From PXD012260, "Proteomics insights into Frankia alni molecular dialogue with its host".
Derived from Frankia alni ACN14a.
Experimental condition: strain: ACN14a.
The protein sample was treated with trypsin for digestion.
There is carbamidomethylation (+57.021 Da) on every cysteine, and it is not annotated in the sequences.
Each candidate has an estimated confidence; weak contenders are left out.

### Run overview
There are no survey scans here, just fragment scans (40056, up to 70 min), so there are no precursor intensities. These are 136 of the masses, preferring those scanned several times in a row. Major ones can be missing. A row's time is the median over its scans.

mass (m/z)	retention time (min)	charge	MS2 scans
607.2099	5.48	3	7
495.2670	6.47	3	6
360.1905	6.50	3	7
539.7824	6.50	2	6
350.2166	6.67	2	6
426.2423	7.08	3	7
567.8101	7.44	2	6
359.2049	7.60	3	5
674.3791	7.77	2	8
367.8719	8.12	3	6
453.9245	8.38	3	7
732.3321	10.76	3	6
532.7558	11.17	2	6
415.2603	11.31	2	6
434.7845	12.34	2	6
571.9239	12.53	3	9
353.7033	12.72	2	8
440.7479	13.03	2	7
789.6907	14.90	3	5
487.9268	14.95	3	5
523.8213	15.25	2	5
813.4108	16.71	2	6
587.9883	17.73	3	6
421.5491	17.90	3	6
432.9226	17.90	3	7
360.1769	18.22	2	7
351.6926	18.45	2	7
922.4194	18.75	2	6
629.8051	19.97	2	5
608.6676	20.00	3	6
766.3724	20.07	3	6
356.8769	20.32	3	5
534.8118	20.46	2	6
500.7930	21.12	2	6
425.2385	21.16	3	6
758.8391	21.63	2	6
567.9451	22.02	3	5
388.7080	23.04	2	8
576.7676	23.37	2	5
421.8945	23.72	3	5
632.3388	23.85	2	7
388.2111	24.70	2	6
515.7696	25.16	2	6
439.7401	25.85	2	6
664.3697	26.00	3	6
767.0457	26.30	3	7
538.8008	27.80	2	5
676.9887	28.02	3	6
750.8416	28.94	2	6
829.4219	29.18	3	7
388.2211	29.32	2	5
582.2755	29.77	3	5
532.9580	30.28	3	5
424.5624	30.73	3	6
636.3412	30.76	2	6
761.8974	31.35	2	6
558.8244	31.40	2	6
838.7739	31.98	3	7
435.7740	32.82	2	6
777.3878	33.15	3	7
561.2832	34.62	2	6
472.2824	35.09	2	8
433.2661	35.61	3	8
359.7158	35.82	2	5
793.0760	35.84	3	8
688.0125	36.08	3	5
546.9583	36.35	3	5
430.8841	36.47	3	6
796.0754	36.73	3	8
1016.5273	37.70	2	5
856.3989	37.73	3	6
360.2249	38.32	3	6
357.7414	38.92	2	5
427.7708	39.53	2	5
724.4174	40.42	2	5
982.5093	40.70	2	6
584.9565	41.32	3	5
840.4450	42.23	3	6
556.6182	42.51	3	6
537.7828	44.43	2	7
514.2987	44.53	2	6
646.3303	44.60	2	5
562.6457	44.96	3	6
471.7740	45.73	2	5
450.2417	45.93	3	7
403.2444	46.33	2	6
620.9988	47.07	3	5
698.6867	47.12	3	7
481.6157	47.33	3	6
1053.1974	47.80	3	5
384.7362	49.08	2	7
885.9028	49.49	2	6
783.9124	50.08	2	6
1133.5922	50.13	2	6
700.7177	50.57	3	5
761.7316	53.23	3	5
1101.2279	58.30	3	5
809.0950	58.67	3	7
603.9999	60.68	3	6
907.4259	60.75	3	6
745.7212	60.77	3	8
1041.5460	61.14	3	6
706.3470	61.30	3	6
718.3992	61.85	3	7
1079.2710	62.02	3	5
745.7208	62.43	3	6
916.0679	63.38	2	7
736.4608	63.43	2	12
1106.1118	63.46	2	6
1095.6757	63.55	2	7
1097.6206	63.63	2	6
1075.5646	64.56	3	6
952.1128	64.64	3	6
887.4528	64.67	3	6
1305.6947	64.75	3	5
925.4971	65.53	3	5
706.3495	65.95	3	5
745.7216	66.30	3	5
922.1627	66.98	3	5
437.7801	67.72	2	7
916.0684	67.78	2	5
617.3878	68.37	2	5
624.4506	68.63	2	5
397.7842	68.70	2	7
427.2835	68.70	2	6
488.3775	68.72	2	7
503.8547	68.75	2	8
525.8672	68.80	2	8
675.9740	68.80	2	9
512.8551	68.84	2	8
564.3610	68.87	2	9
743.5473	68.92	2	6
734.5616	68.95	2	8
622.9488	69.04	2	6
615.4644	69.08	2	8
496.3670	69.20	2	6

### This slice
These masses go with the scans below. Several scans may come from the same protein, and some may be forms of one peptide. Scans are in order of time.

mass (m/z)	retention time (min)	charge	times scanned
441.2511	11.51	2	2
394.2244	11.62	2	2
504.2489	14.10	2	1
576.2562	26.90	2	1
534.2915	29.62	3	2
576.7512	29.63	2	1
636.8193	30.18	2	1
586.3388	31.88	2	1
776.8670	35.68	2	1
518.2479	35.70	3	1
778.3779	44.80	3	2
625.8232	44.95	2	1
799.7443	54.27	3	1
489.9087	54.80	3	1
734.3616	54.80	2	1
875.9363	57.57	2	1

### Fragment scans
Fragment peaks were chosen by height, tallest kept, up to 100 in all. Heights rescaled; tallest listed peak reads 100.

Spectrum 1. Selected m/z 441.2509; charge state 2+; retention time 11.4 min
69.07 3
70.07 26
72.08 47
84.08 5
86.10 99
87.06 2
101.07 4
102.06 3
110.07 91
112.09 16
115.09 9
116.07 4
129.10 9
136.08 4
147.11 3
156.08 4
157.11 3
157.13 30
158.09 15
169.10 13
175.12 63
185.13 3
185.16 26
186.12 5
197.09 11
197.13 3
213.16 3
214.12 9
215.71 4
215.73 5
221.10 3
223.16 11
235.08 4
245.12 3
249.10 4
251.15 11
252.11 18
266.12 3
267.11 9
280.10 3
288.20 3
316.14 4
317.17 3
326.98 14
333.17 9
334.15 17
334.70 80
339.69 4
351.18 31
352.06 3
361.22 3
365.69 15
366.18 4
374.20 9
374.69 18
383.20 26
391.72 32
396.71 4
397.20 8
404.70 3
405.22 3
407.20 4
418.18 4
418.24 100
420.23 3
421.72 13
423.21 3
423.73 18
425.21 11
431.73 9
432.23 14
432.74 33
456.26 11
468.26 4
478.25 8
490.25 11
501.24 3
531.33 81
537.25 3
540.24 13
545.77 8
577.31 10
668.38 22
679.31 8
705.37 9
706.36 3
Proposed peptide: VNHLGSVR (secure)
Marked peaks:
- y1, 175.12
- y3, 361.22
- y4, 418.24
- y5, 531.33
- y6, 668.38
- y6++, 334.70
- y7++, 391.72
- b2, 214.12
- b3, 351.18
- y1-H2O, 157.11
- y1-NH3, 158.09
- y7-NH3++, 383.20
- b2-NH3, 197.09
- b3-H2O, 333.17
- b3-NH3, 334.15
- a2, 186.12
- precursor-NH3++, 432.74
- internal HL-CO, 223.16
- internal HL, 251.15
- internal NH, 252.11
- V immonium, 72.08
- L/I immonium, 86.10
- N immonium, 87.06
- H immonium, 110.07
- R-NH3 immonium, 112.09

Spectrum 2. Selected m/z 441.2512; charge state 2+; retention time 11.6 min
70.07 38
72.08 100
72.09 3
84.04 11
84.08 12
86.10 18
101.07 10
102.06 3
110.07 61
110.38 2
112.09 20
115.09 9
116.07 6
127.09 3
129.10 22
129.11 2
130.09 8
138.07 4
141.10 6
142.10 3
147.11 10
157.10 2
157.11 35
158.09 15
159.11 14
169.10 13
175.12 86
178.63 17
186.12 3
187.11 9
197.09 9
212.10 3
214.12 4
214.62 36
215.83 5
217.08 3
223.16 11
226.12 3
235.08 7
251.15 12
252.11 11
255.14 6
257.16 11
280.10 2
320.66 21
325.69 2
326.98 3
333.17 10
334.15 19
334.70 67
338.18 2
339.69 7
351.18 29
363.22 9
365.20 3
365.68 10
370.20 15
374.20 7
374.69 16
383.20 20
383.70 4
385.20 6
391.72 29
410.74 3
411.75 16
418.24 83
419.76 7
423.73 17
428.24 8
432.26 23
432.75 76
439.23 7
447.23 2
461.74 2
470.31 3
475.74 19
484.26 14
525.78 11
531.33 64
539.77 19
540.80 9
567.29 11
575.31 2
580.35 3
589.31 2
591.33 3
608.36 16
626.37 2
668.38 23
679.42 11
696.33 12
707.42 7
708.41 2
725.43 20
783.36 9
Same precursor as scan 1 and at about the same time. Recurring here: scan 1's b2, b3, y1, y4, y5, y6, y6++ and y7++.
Proposed peptide: VNHLGSVR (secure)
Marked peaks:
- y1, 175.12
- y4, 418.24
- y5, 531.33
- y6, 668.38
- y6++, 334.70
- y7++, 391.72
- b2, 214.12
- b3, 351.18
- y1-H2O, 157.11
- y1-NH3, 158.09
- y2-NH3, 257.16
- y6-H2O++, 325.69
- y7-NH3++, 383.20
- b2-NH3, 197.09
- b3-H2O, 333.17
- b3-NH3, 334.15
- b4-NH3, 447.23
- a2, 186.12
- internal SV-CO, 159.11
- internal SV-H2O, 169.10
- internal SV, 187.11
- internal HL-CO, 223.16
- internal HL, 251.15
- internal NH, 252.11
- internal NHL, 365.20
- V immonium, 72.08
- L/I immonium, 86.10
- H immonium, 110.07
- R-NH3 immonium, 112.09
- R immonium, 129.11
Likely interfering peptide: RPGTPVVR (2+), giving y4 470.31, b6 608.36, b7 707.42, y7 725.43

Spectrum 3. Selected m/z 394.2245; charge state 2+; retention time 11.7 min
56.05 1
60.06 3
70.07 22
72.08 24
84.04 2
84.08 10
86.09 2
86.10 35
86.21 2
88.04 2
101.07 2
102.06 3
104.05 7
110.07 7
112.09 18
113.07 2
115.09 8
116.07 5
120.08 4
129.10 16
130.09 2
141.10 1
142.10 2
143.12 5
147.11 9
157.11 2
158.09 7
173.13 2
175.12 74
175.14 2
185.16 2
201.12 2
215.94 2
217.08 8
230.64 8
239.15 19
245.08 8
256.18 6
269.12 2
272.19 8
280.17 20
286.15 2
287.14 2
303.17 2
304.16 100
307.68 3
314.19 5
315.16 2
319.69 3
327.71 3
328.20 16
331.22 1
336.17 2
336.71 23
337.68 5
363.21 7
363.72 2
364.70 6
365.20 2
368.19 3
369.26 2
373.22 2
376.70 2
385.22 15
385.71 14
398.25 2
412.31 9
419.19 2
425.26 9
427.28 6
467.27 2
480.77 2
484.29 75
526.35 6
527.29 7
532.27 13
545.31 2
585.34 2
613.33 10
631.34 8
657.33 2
Proposed peptide: KQAGVER (favoured)
Marked peaks:
- y1, 175.12
- y2, 304.16
- b4, 385.22
- b5, 484.29
- b6, 613.33
- y1-H2O, 157.11
- y1-NH3, 158.09
- y2-H2O, 286.15
- y2-NH3, 287.14
- b2-H2O, 239.15
- b4-NH3, 368.19
- b5-NH3, 467.27
- a6, 585.34
- precursor-NH3++, 385.71
- V immonium, 72.08
- E-H2O immonium, 84.04
- K-NH3 immonium, 84.08
- Q immonium, 101.07
- E immonium, 102.06
- R-NH3 immonium, 112.09

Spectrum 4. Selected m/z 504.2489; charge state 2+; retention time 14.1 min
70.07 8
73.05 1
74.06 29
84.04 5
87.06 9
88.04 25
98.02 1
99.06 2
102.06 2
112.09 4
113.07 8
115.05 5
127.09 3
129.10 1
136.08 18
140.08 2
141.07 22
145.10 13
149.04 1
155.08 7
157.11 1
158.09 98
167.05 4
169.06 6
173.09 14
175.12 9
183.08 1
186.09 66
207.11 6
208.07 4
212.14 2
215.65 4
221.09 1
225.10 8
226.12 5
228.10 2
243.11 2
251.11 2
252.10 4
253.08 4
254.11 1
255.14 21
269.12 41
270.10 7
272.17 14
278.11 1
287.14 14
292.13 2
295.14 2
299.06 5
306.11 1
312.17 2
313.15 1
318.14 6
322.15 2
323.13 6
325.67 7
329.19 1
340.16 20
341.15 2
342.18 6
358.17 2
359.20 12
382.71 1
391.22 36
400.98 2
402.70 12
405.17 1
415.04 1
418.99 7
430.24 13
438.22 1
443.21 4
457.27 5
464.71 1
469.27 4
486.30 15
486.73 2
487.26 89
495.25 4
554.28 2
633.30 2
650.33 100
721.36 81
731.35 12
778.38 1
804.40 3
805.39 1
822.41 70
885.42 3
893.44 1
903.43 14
Proposed peptide: NATAYGASPR (secure)
Marked peaks:
- y1, 175.12
- y2, 272.17
- y3, 359.20
- y4, 430.24
- y5, 487.26
- y6, 650.33
- y6++, 325.67
- y7, 721.36
- y8, 822.41
- y9, 893.44
- b2, 186.09
- b3, 287.14
- b4, 358.17
- y1-H2O, 157.11
- y2-NH3, 255.14
- y3-NH3, 342.18
- y6-NH3, 633.30
- y8-H2O, 804.40
- y8-NH3, 805.39
- y8-H2O++, 402.70
- y9-H2O++, 438.22
- b2-NH3, 169.06
- b3-H2O, 269.12
- b4-H2O, 340.16
- a1, 87.06
- a2, 158.09
- precursor-H2O++, 495.25
- internal AT-CO, 145.10
- internal AT-H2O, 155.08
- internal AT, 173.09
- internal YG, 221.09
- internal AYG, 292.13
- P immonium, 70.07
- T immonium, 74.06
- R-NH3 immonium, 112.09
- Y immonium, 136.08

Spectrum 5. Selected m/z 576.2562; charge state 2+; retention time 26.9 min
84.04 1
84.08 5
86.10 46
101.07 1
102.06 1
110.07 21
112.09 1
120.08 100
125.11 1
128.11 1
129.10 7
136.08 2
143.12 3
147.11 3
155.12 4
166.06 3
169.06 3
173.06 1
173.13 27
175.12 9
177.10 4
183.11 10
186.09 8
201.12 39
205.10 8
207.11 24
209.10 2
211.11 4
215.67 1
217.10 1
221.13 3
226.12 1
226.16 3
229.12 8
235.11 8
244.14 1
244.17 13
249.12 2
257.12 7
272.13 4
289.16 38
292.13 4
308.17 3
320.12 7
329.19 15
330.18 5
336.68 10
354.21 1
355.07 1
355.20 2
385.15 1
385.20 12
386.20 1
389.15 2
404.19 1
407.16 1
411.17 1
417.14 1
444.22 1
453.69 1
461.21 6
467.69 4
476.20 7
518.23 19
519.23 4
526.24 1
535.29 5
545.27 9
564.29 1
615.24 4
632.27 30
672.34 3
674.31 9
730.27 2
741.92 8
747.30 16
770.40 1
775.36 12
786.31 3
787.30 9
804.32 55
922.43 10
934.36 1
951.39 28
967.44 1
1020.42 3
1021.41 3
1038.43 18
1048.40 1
Proposed peptide: LSFGDNGGDNR (secure)
Marked peaks:
- y1, 175.12
- y2, 289.16
- y3, 404.19
- y4, 461.21
- y5, 518.23
- y6, 632.27
- y7, 747.30
- y8, 804.32
- y9, 951.39
- y9++, 476.20
- y10, 1038.43
- b2, 201.12
- y2-NH3, 272.13
- y6-NH3, 615.24
- y7-NH3, 730.27
- y8-H2O, 786.31
- y8-NH3, 787.30
- y9-NH3, 934.36
- y9-NH3++, 467.69
- b2-H2O, 183.11
- b3-H2O, 330.18
- a2, 173.13
- internal GD, 173.06
- internal FG-CO, 177.10
- internal FG, 205.10
- internal SFG, 292.13
- internal FGD, 320.12
- internal SFGD, 407.16
- L/I immonium, 86.10
- R-NH3 immonium, 112.09
- F immonium, 120.08

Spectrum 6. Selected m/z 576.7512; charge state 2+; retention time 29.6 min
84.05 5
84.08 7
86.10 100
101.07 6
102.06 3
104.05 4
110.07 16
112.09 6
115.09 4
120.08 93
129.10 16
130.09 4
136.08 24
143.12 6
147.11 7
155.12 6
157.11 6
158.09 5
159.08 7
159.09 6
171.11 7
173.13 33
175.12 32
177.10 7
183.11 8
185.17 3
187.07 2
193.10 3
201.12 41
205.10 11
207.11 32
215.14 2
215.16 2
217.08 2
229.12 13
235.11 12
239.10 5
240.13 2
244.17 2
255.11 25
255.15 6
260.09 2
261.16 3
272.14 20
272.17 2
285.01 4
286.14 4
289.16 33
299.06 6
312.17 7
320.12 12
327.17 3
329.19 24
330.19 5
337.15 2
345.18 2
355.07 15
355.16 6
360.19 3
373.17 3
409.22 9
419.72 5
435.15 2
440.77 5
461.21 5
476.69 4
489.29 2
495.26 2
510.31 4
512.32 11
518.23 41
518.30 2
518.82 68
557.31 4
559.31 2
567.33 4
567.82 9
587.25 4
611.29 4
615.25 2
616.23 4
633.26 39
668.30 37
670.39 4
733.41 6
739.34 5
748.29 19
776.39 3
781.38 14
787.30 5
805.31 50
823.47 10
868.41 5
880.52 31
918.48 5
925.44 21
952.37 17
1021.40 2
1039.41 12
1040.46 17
Compared with scan 5, the neutral mass is about 0.99 Da heavier. Shared peaks include that scan's b2, y1, y2, y4 and y5. Moved by the same mass, divided by the ion's charge: that scan's y6 to 633.26, y7 to 748.29, y8 to 805.31, y9++ to 476.69, y10 to 1039.41.
Proposed peptide: LSFGDN[+0.9840]GGDNR (secure)
Marked peaks:
- y1, 175.12
- y2, 289.16
- y4, 461.21
- y5, 518.23
- y6, 633.26
- y7, 748.29
- y8, 805.31
- y9++, 476.69
- y10, 1039.41
- b2, 201.12
- y1-H2O, 157.11
- y1-NH3, 158.09
- y2-NH3, 272.14
- y6-H2O, 615.25
- y6-NH3, 616.23
- y8-H2O, 787.30
- y10-H2O, 1021.40
- b2-H2O, 183.11
- a2, 173.13
- internal FG-CO, 177.10
- internal FG, 205.10
- internal SF-CO, 207.11
- internal SF, 235.11
- internal FGD, 320.12
- internal FGDN[+0.9840], 435.15
- L/I immonium, 86.10
- R-NH3 immonium, 112.09
- F immonium, 120.08

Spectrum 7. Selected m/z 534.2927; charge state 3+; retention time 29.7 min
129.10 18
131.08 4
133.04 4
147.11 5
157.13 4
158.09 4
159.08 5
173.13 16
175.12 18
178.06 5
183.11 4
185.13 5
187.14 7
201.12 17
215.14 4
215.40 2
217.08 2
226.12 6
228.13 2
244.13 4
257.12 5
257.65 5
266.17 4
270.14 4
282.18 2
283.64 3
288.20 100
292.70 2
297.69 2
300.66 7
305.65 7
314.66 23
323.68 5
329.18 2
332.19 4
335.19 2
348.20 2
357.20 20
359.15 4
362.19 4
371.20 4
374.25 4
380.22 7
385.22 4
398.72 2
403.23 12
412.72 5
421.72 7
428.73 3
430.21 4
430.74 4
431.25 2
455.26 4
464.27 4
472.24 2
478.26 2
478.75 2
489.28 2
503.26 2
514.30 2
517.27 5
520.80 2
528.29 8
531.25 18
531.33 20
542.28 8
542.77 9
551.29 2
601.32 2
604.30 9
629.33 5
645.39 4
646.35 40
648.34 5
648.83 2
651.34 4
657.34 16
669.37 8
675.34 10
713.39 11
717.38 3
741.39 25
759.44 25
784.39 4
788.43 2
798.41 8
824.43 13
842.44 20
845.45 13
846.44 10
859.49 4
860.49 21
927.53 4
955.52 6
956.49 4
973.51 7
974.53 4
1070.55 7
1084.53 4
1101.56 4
Proposed peptide: GTDRTPLTLDKDLR (secure)
Marked peaks:
- y1, 175.12
- y2, 288.20
- y3, 403.23
- y4, 531.33
- y4++, 266.17
- y5, 646.35
- y5++, 323.68
- y6, 759.44
- y6++, 380.22
- y7, 860.49
- y7++, 430.74
- b2, 159.08
- b4, 430.21
- b5, 531.25
- b6++, 314.66
- b7, 741.39
- b7++, 371.20
- b8, 842.44
- b8++, 421.72
- b9, 955.52
- b9++, 478.26
- b10, 1070.55
- b12++, 657.34
- y1-NH3, 158.09
- y3-H2O, 385.22
- y4-NH3, 514.30
- y4-NH3++, 257.65
- y5-NH3, 629.33
- y12-NH3++, 713.39
- b5-H2O++, 257.12
- b6-H2O++, 305.65
- b7-H2O++, 362.19
- b8-H2O, 824.43
- b8-H2O++, 412.72
- b12-H2O++, 648.34
- b12-NH3++, 648.83
- a2, 131.08
- a5, 503.26
- a9, 927.53
- precursor-H2O+++, 528.29
- internal LT-CO, 187.14
- internal LT, 215.14
- internal TD, 217.08
- internal DK, 244.13
- internal DKD, 359.15
- internal LDKD, 472.24
Likely interfering peptide: LSVTVQQGIADDKAR (3+), giving b2 201.12, y3 374.25, y4 489.28, y5 604.30, y6 675.34, y7 788.43, y8 845.45, y9 973.51, y10 1101.56

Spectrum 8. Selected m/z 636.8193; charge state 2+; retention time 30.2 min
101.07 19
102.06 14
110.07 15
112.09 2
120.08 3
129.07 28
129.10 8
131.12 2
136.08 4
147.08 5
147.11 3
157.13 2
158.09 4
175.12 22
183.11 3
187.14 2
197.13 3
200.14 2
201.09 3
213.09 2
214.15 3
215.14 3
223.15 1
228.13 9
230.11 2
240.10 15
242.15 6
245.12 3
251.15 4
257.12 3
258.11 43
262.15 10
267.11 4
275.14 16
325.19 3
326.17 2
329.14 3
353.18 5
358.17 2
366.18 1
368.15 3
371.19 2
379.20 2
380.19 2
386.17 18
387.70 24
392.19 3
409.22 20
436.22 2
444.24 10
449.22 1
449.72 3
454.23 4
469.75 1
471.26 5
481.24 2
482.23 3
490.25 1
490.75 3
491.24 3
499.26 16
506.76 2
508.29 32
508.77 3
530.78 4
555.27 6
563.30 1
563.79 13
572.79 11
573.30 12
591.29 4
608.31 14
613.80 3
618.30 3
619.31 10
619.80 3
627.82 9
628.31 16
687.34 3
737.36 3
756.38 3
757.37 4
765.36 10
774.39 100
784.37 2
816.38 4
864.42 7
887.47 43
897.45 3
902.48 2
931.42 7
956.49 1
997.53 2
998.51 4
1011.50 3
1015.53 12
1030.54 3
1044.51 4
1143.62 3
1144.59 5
Proposed peptide: GAEQLHEVFSR (secure)
Marked peaks:
- y1, 175.12
- y2, 262.15
- y3, 409.22
- y4, 508.29
- y6, 774.39
- y6++, 387.70
- y7, 887.47
- y7++, 444.24
- y8, 1015.53
- y9++, 572.79
- y10++, 608.31
- b2, 129.07
- b3, 258.11
- b4, 386.17
- b7, 765.36
- b8, 864.42
- b9, 1011.50
- y1-NH3, 158.09
- y2-NH3, 245.12
- y3-NH3, 392.19
- y6-H2O, 756.38
- y6-NH3, 757.37
- y8-H2O, 997.53
- y8-NH3, 998.51
- y8-H2O++, 499.26
- y9-H2O++, 563.79
- b3-H2O, 240.10
- b4-H2O, 368.15
- b5-H2O, 481.24
- b5-NH3, 482.23
- b6-H2O, 618.30
- a2, 101.07
- a3, 230.11
- a7, 737.36
- precursor-H2O++, 627.82
- precursor-NH3++, 628.31
- internal AE, 201.09
- internal QL-CO, 214.15
- internal LH-CO, 223.15
- internal QL, 242.15
- internal LH, 251.15
- internal HE, 267.11
- internal AEQ, 329.14
- internal EQL-H2O, 353.18
- internal HEV, 366.18
- internal EQL, 371.19
- internal LHE, 380.19
- E immonium, 102.06
- H immonium, 110.07
- R-NH3 immonium, 112.09
- F immonium, 120.08
Likely interfering peptide: LNIDENPETAR (2+), giving b2 228.13, y5 573.30, y6 687.34, y7 816.38, y8 931.42

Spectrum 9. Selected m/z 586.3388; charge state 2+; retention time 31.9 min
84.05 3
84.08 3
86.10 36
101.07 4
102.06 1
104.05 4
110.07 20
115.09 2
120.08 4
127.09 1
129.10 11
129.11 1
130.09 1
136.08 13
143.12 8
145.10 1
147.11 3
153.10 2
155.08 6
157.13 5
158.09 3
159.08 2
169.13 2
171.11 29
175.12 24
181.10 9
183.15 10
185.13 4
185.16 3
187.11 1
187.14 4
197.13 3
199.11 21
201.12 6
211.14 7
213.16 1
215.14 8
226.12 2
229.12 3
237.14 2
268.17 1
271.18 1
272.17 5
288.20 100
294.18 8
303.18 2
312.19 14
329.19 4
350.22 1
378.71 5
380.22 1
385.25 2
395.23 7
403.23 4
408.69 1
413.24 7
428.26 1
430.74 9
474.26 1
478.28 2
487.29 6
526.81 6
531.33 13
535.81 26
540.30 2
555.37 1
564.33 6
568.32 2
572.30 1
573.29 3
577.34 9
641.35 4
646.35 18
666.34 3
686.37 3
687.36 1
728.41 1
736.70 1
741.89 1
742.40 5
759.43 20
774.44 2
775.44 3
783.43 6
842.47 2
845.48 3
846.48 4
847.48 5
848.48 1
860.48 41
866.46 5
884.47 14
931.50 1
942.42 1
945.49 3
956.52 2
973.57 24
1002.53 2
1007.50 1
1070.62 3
Relative to scan 7, the neutral mass is about 429.19 Da lighter. Shared peaks include scan 7's y2, y3, y4, y5, y6, y6++, y7 and y7++. Moved by the same mass: scan 7's b7 to 312.19 (b3 here), b8 to 413.24 (b4 here), b10 to 641.35 (b6 here).
Proposed peptide: TPLTLDKDLR (secure)
Marked peaks:
- y1, 175.12
- y2, 288.20
- y3, 403.23
- y4, 531.33
- y5, 646.35
- y6, 759.43
- y6++, 380.22
- y7, 860.48
- y7++, 430.74
- y8, 973.57
- y8++, 487.29
- y9, 1070.62
- y9++, 535.81
- b2, 199.11
- b3, 312.19
- b4, 413.24
- b6, 641.35
- b8, 884.47
- y1-NH3, 158.09
- y2-NH3, 271.18
- y6-NH3, 742.40
- y7-H2O, 842.47
- y8-H2O++, 478.28
- y9-H2O++, 526.81
- b2-H2O, 181.10
- b3-H2O, 294.18
- b4-H2O, 395.23
- b8-H2O, 866.46
- a2, 171.11
- precursor-H2O++, 577.34
- internal PL-CO, 183.15
- internal LT-CO, 187.14
- internal LT-H2O, 197.13
- internal LD-CO, 201.12
- internal PL, 211.14
- internal LT, 215.14
- internal LD, 229.12
- internal PLTLD, 540.30
- K-NH3 immonium, 84.08
- L/I immonium, 86.10
- R immonium, 129.11

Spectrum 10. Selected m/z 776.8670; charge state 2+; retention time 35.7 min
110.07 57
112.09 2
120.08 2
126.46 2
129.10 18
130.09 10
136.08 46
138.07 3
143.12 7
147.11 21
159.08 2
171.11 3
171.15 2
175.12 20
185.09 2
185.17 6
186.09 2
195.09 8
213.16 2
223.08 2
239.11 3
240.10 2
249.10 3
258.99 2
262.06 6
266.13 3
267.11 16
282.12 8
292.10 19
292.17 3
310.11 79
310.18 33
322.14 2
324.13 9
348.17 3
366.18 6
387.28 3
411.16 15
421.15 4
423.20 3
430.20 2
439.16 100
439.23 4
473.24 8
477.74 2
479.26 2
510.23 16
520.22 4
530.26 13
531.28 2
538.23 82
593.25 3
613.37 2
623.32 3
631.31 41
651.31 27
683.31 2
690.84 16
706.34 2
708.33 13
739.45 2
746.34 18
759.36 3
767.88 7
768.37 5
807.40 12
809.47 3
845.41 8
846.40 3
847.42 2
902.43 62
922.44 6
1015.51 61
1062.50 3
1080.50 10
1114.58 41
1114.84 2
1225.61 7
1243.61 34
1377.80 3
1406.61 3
Proposed peptide: DGHEVIGVDTGYYK (secure)
Marked peaks:
- y1, 147.11
- y2, 310.18
- y3, 473.24
- y4, 530.26
- y5, 631.31
- y6, 746.34
- y7++, 423.20
- y8, 902.43
- y9, 1015.51
- y10, 1114.58
- y11, 1243.61
- y12++, 690.84
- b3, 310.11
- b4, 439.16
- b5, 538.23
- b6, 651.31
- b7, 708.33
- b8, 807.40
- b11, 1080.50
- b13, 1406.61
- y1-H2O, 129.10
- y1-NH3, 130.09
- y2-H2O, 292.17
- y11-H2O, 1225.61
- b3-H2O, 292.10
- b4-H2O, 421.15
- a3, 282.12
- a4, 411.16
- a5, 510.23
- a6, 623.32
- internal IG-CO, 143.12
- internal TG, 159.08
- internal IG, 171.11
- internal VI-CO, 185.17
- internal GH, 195.09
- internal VI, 213.16
- internal HE-CO, 239.11
- internal HE-H2O, 249.10
- internal HE, 267.11
- internal TGY, 322.14
- internal GHE, 324.13
- internal HEVI, 479.26
- H immonium, 110.07
- Y immonium, 136.08

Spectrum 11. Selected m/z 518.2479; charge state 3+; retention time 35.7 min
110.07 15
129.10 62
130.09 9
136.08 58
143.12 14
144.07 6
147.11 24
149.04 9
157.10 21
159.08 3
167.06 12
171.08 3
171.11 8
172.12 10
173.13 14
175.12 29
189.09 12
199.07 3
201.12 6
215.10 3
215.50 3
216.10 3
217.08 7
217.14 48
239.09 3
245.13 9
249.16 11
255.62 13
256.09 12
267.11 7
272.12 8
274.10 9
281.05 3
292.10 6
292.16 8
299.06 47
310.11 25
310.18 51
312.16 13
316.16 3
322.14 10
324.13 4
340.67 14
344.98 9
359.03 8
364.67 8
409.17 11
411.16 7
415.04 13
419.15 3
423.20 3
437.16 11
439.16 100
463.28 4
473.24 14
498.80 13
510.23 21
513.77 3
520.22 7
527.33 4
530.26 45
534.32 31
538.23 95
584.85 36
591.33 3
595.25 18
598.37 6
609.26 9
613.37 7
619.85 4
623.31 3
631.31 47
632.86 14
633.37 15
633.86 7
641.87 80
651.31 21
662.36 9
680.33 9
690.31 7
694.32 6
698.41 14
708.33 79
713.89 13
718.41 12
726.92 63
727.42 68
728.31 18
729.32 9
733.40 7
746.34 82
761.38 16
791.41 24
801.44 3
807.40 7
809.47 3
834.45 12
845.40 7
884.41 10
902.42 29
Same neutral mass as scan 10, in a different charge state and at about the same time. The peaks in common include that scan's b8, y1, y2, y3, y4, y5, y6 and y8.
Proposed peptide: DGHEVIGVDTGYYK (secure)
Marked peaks:
- y1, 147.11
- y2, 310.18
- y3, 473.24
- y4, 530.26
- y5, 631.31
- y5++, 316.16
- y6, 746.34
- y7, 845.40
- y8, 902.42
- b3, 310.11
- b4, 439.16
- b5, 538.23
- b6, 651.31
- b7, 708.33
- b8, 807.40
- y1-H2O, 129.10
- y1-NH3, 130.09
- y2-H2O, 292.16
- y6-H2O++, 364.67
- y8-H2O, 884.41
- b3-H2O, 292.10
- b5-H2O, 520.22
- a4, 411.16
- a5, 510.23
- a6, 623.31
- a7, 680.33
- internal IG-CO, 143.12
- internal GV, 157.10
- internal TG, 159.08
- internal IG, 171.11
- internal DT-CO, 189.09
- internal DT-H2O, 199.07
- internal VD, 215.10
- internal DT, 217.08
- internal DTG-H2O, 256.09
- internal HE, 267.11
- internal GVD, 272.12
- internal DTG, 274.10
- internal TGY, 322.14
- internal GHE, 324.13
- internal GHEV, 423.20
- internal DTGY, 437.16
- H immonium, 110.07
- Y immonium, 136.08

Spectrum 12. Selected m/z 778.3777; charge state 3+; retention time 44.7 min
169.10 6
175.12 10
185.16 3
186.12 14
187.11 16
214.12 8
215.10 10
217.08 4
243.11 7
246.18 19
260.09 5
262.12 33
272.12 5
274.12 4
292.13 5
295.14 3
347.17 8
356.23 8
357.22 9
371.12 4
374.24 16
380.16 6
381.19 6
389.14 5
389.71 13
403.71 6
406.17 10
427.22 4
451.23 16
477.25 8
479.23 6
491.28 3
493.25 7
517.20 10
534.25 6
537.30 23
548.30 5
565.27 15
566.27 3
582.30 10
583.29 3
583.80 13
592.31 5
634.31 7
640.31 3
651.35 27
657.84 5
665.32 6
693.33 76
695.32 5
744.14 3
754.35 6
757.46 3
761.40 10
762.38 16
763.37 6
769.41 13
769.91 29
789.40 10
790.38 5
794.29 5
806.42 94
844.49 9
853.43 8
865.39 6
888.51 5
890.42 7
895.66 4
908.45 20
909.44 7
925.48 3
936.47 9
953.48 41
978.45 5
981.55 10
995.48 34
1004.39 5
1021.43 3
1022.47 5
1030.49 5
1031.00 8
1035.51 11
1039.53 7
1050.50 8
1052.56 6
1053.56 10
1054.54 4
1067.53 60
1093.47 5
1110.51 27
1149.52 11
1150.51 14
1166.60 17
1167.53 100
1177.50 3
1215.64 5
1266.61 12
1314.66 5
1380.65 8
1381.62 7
Proposed peptide: DVVHNQIFNVGDSEQNYQVK (secure)
Marked peaks:
- y2, 246.18
- y3, 374.24
- y4, 537.30
- y5, 651.35
- y7, 908.45
- y8, 995.48
- y9, 1110.51
- y10, 1167.53
- y11, 1266.61
- y12, 1380.65
- b2, 215.10
- b4, 451.23
- b5, 565.27
- b6, 693.33
- b6++, 347.17
- b7, 806.42
- b7++, 403.71
- b8, 953.48
- b8++, 477.25
- b9, 1067.53
- b10, 1166.60
- b10++, 583.80
- y3-H2O, 356.23
- y3-NH3, 357.22
- y6-NH3, 762.38
- y8-NH3, 978.45
- y9-NH3, 1093.47
- y10-H2O, 1149.52
- y10-NH3, 1150.51
- b8-NH3, 936.47
- b9-NH3, 1050.50
- a2, 187.11
- a9, 1039.53
- internal NV-CO, 186.12
- internal NV, 214.12
- internal NQ, 243.11
- internal GDS, 260.09
- internal FN, 262.12
- internal QNY, 406.17

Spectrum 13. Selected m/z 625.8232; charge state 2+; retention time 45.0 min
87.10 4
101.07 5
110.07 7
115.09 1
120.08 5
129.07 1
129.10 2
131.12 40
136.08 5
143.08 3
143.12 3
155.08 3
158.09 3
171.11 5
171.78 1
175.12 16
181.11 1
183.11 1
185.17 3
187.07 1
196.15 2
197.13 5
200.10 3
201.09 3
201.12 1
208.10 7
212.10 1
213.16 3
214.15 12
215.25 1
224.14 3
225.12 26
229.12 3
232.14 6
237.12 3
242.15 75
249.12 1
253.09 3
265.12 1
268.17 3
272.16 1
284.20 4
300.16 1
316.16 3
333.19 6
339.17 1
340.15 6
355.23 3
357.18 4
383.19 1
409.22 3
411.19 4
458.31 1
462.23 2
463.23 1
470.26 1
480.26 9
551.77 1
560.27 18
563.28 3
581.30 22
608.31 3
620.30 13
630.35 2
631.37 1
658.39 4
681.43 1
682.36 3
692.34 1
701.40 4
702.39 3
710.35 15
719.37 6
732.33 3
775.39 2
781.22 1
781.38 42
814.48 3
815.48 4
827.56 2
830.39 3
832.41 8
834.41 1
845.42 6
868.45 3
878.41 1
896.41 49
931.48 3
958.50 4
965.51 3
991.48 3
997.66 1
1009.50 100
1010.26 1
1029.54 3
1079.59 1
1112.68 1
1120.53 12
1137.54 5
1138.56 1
Proposed peptide: IQLDAETFTGR (secure)
Marked peaks:
- y1, 175.12
- y2, 232.14
- y3, 333.19
- y4, 480.26
- y5, 581.30
- y6, 710.35
- y7, 781.38
- y8, 896.41
- y9, 1009.50
- b2, 242.15
- b3, 355.23
- b4, 470.26
- y1-NH3, 158.09
- y3-NH3, 316.16
- y4-NH3, 463.23
- y6-H2O, 692.34
- y8-H2O, 878.41
- y9-H2O, 991.48
- y10-NH3, 1120.53
- y10-H2O++, 560.27
- b2-H2O, 224.14
- b2-NH3, 225.12
- a2, 214.15
- internal DA, 187.07
- internal AE, 201.09
- internal LD-CO, 201.12
- internal LD, 229.12
- internal TF, 249.12
- internal LDA, 300.16
- internal QLD, 357.18
- Q immonium, 101.07
- F immonium, 120.08
Likely interfering peptide: AAEATAAGADIVGSDDLVAR (3+), giving b2 143.08, y4 458.31, y7 775.39, y8 832.41, y9 931.48

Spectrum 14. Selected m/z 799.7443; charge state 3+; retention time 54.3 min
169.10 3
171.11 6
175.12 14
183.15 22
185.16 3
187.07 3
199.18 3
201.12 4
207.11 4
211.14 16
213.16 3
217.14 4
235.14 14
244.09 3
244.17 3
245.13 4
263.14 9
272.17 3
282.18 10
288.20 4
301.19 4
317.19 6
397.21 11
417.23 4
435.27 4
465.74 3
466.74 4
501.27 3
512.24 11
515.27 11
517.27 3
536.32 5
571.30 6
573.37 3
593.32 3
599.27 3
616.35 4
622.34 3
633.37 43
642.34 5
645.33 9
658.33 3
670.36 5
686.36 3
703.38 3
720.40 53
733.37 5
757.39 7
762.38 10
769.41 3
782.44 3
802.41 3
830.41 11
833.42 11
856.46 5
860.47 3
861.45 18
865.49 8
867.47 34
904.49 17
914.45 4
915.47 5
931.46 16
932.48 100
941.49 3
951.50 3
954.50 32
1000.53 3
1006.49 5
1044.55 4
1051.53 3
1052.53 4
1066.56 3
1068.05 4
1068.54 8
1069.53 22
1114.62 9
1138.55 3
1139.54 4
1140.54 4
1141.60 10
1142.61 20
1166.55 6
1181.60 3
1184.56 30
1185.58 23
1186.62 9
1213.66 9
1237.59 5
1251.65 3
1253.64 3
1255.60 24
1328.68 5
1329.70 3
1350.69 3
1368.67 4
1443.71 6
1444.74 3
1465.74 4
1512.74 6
Proposed peptide: VYVERDVAPLADDSFSPTFLR (secure)
Marked peaks:
- y1, 175.12
- y2, 288.20
- y3, 435.27
- y4, 536.32
- y5, 633.37
- y5++, 317.19
- y6, 720.40
- y7, 867.47
- y8, 954.50
- y9, 1069.53
- y10, 1184.56
- y11, 1255.60
- y12, 1368.67
- y13, 1465.74
- y13++, 733.37
- y19++, 1068.05
- b2, 263.14
- b6, 762.38
- b7, 861.45
- b8, 932.48
- b8++, 466.74
- b9++, 515.27
- b10, 1142.61
- b11, 1213.66
- b12, 1328.68
- b13, 1443.71
- b17++, 931.46
- y5-NH3, 616.35
- y6-NH3, 703.38
- y9-H2O, 1051.53
- y10-H2O, 1166.55
- y11-H2O, 1237.59
- b2-H2O, 245.13
- b14-H2O, 1512.74
- b15-H2O++, 830.41
- a2, 235.14
- a8, 904.49
- a10, 1114.62
- internal AP, 169.10
- internal PL-CO, 183.15
- internal AD, 187.07
- internal PL, 211.14
- internal APL, 282.18
- internal PLAD, 397.21
- internal PLADD, 512.24
- y9-H2O isotope, 1052.53
- y19++ isotope, 1068.54
Likely interfering peptide: AVLGMADVVVANDPITGQGANNAAK (3+), giving b2 171.11, y5 517.27, y7 645.33, b8 757.39, b9 856.46, y12 1141.60

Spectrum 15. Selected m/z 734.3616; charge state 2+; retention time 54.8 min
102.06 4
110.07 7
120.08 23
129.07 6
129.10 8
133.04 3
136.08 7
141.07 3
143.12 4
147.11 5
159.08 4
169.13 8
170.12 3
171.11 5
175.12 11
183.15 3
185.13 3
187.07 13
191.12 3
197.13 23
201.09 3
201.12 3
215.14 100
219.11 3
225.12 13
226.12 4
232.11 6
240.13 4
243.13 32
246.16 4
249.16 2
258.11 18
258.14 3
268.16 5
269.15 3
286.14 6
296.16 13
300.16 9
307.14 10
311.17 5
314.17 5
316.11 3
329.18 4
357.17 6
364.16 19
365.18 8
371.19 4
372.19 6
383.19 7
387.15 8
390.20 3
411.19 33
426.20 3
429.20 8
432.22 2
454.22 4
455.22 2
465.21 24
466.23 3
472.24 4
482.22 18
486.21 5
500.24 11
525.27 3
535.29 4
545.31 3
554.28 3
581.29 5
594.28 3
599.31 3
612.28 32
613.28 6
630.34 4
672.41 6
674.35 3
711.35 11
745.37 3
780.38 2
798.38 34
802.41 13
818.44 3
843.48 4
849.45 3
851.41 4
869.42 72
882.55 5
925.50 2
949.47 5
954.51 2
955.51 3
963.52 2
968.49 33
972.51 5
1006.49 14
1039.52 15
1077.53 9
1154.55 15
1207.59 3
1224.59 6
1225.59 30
Proposed peptide: EIADAVASVFTGCK (secure)
Marked peaks:
- y1, 147.11
- y2, 307.14
- y3, 364.16
- y4, 465.21
- y5, 612.28
- y6, 711.35
- y7, 798.38
- y8, 869.42
- y9, 968.49
- y10, 1039.52
- y11, 1154.55
- y12, 1225.59
- b2, 243.13
- b3, 314.17
- b4, 429.20
- b5, 500.24
- b6, 599.31
- y1-H2O, 129.10
- y8-H2O, 851.41
- b2-H2O, 225.12
- b3-H2O, 296.16
- b4-H2O, 411.19
- b5-H2O, 482.22
- b6-H2O, 581.29
- a1, 102.06
- a2, 215.14
- a5, 472.24
- internal AS-H2O, 141.07
- internal AV-CO, 143.12
- internal AS, 159.08
- internal AV, 171.11
- internal IA, 185.13
- internal AD, 187.07
- internal VAS-H2O, 240.13
- internal ADA, 258.11
- internal VAS, 258.14
- internal DAV, 286.14
- internal IAD, 300.16
- internal AVAS, 329.18
- internal ADAV, 357.17
- internal IADA, 371.19
- F immonium, 120.08
- C(cam) immonium, 133.04

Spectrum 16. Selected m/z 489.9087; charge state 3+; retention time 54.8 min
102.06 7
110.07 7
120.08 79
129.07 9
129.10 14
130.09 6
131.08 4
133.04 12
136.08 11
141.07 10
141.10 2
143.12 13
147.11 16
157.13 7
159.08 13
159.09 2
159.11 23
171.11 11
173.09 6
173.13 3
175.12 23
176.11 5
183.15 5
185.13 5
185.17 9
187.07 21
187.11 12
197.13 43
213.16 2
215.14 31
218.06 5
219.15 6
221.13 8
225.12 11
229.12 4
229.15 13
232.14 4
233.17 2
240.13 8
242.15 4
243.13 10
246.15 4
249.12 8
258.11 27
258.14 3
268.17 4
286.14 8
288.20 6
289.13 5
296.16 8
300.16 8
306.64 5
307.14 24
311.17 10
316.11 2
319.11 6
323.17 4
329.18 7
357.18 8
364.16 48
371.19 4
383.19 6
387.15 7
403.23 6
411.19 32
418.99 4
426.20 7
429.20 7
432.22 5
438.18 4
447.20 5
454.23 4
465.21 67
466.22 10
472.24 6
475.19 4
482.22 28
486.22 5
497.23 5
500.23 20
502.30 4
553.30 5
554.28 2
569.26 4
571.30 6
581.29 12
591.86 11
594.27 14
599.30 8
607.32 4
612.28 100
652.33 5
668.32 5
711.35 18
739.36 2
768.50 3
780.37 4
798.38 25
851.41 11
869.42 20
Same neutral mass as scan 15, in a different charge state and at about the same time. The peaks in common include scan 15's y1, y2, y3, y4, y5, y6, y7 and y8.
Proposed peptide: EIADAVASVFTGCK (secure)
Marked peaks:
- y1, 147.11
- y2, 307.14
- y3, 364.16
- y4, 465.21
- y5, 612.28
- y5++, 306.64
- y6, 711.35
- y7, 798.38
- y8, 869.42
- b2, 243.13
- b4, 429.20
- b5, 500.23
- b6, 599.30
- y1-H2O, 129.10
- y1-NH3, 130.09
- y2-H2O, 289.13
- y4-H2O, 447.20
- y5-H2O, 594.27
- y7-H2O, 780.37
- y8-H2O, 851.41
- b2-H2O, 225.12
- b3-H2O, 296.16
- b4-H2O, 411.19
- b5-H2O, 482.22
- b6-H2O, 581.29
- b7-H2O, 652.33
- b8-H2O, 739.36
- a1, 102.06
- a2, 215.14
- a5, 472.24
- internal AS-CO, 131.08
- internal AS-H2O, 141.07
- internal AV-CO, 143.12
- internal IA-CO, 157.13
- internal AS, 159.08
- internal SV-CO, 159.11
- internal AV, 171.11
- internal IA, 185.13
- internal AD, 187.07
- internal SV, 187.11
- internal GC, 218.06
- internal FT-CO, 221.13
- internal AVA, 242.15
- internal FT, 249.12
- internal ADA, 258.11
- internal DAV, 286.14
- internal IAD, 300.16
- internal TGC, 319.11
- internal AVAS, 329.18
- internal ADAV, 357.18
- internal IADA, 371.19
- F immonium, 120.08
- C(cam) immonium, 133.04

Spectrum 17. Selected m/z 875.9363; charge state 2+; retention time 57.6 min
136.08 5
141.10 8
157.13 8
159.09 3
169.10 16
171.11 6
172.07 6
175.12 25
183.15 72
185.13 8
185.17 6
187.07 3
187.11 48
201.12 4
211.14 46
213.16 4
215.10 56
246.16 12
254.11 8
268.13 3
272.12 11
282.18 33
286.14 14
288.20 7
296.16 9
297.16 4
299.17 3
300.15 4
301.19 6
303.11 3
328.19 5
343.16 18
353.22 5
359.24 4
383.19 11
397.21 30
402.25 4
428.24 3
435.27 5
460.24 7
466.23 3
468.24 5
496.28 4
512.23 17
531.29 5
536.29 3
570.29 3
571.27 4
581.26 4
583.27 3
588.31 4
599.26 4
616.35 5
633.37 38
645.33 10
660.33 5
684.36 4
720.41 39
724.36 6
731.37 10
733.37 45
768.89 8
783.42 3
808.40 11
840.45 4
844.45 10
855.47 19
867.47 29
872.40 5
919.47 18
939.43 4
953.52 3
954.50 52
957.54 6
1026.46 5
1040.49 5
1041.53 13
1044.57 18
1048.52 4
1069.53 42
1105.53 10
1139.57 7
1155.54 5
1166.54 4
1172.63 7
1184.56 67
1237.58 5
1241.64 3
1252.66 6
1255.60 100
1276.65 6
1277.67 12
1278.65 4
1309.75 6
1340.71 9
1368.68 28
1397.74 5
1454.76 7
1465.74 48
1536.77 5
Against scan 14, the neutral mass is about 646.35 Da lighter. Shared peaks include that scan's y7, y8, y9, y10, y11, y12, y13 and y13++.
Proposed peptide: DVAPLADDSFSPTFLR (secure)
Marked peaks:
- y1, 175.12
- y2, 288.20
- y3, 435.27
- y5, 633.37
- y6, 720.41
- y7, 867.47
- y8, 954.50
- y9, 1069.53
- y10, 1184.56
- y11, 1255.60
- y12, 1368.68
- y13, 1465.74
- y13++, 733.37
- y14, 1536.77
- y14++, 768.89
- b2, 215.10
- b3, 286.14
- b4, 383.19
- b5, 496.28
- y5-NH3, 616.35
- y10-H2O, 1166.54
- y11-H2O, 1237.58
- y13-H2O++, 724.36
- b3-H2O, 268.13
- a2, 187.11
- internal AP-CO, 141.10
- internal LA-CO, 157.13
- internal AP, 169.10
- internal VA, 171.11
- internal PL-CO, 183.15
- internal LA, 185.13
- internal AD, 187.07
- internal PL, 211.14
- internal APL, 282.18
- internal LAD, 300.15
- internal APLA, 353.22
- internal PLAD, 397.21
- internal PLADD, 512.23
Likely interfering peptide: SGLDPARIDDVIFAESMYGGGDLAR (3+), giving y2 246.16, y3 359.24, y5 531.29, y6 588.31, y7 645.33, y8 808.40, y9 939.43, y10 1026.46, b11 1139.57, b12 1252.66

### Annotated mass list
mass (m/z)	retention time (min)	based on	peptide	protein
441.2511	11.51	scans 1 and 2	VNHLGSVR	Epimerase/dehydratase (Q0RCE6)
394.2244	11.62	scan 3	KQAGVER (uncertain)	Epimerase/dehydratase (Q0RCE6), if the peptide is right
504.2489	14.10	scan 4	NATAYGASPR	Epimerase/dehydratase (Q0RCE6)
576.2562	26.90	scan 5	LSFGDNGGDNR	Epimerase/dehydratase (Q0RCE6)
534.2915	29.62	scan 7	GTDRTPLTLDKDLR	Epimerase/dehydratase (Q0RCE6)
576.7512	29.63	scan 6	LSFGDN[+0.9840]GGDNR	Epimerase/dehydratase (Q0RCE6)
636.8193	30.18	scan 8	GAEQLHEVFSR	Epimerase/dehydratase (Q0RCE6)
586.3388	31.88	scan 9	TPLTLDKDLR	Epimerase/dehydratase (Q0RCE6)
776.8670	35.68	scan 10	DGHEVIGVDTGYYK	Epimerase/dehydratase (Q0RCE6)
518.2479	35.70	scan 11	DGHEVIGVDTGYYK	Epimerase/dehydratase (Q0RCE6)
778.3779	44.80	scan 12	DVVHNQIFNVGDSEQNYQVK	Epimerase/dehydratase (Q0RCE6)
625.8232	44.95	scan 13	IQLDAETFTGR	Epimerase/dehydratase (Q0RCE6)
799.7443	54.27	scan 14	VYVERDVAPLADDSFSPTFLR	Epimerase/dehydratase (Q0RCE6)
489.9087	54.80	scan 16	EIADAVASVFTGCK	Epimerase/dehydratase (Q0RCE6)
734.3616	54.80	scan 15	EIADAVASVFTGCK	Epimerase/dehydratase (Q0RCE6)
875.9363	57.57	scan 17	DVAPLADDSFSPTFLR	Epimerase/dehydratase (Q0RCE6)

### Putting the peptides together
- Scans 1, 2, 4, 5, 6, 7, 8, 9, 10, 11, 12, 13, 14, 15, 16 and 17: 12 peptides of Epimerase/dehydratase (FRAAL6256, Q0RCE6). These scans cover residues 21-34, 41-54, 89-96, 143-173, 224-268 and 293-314 of its 340 residues. Scan 3 may belong here too.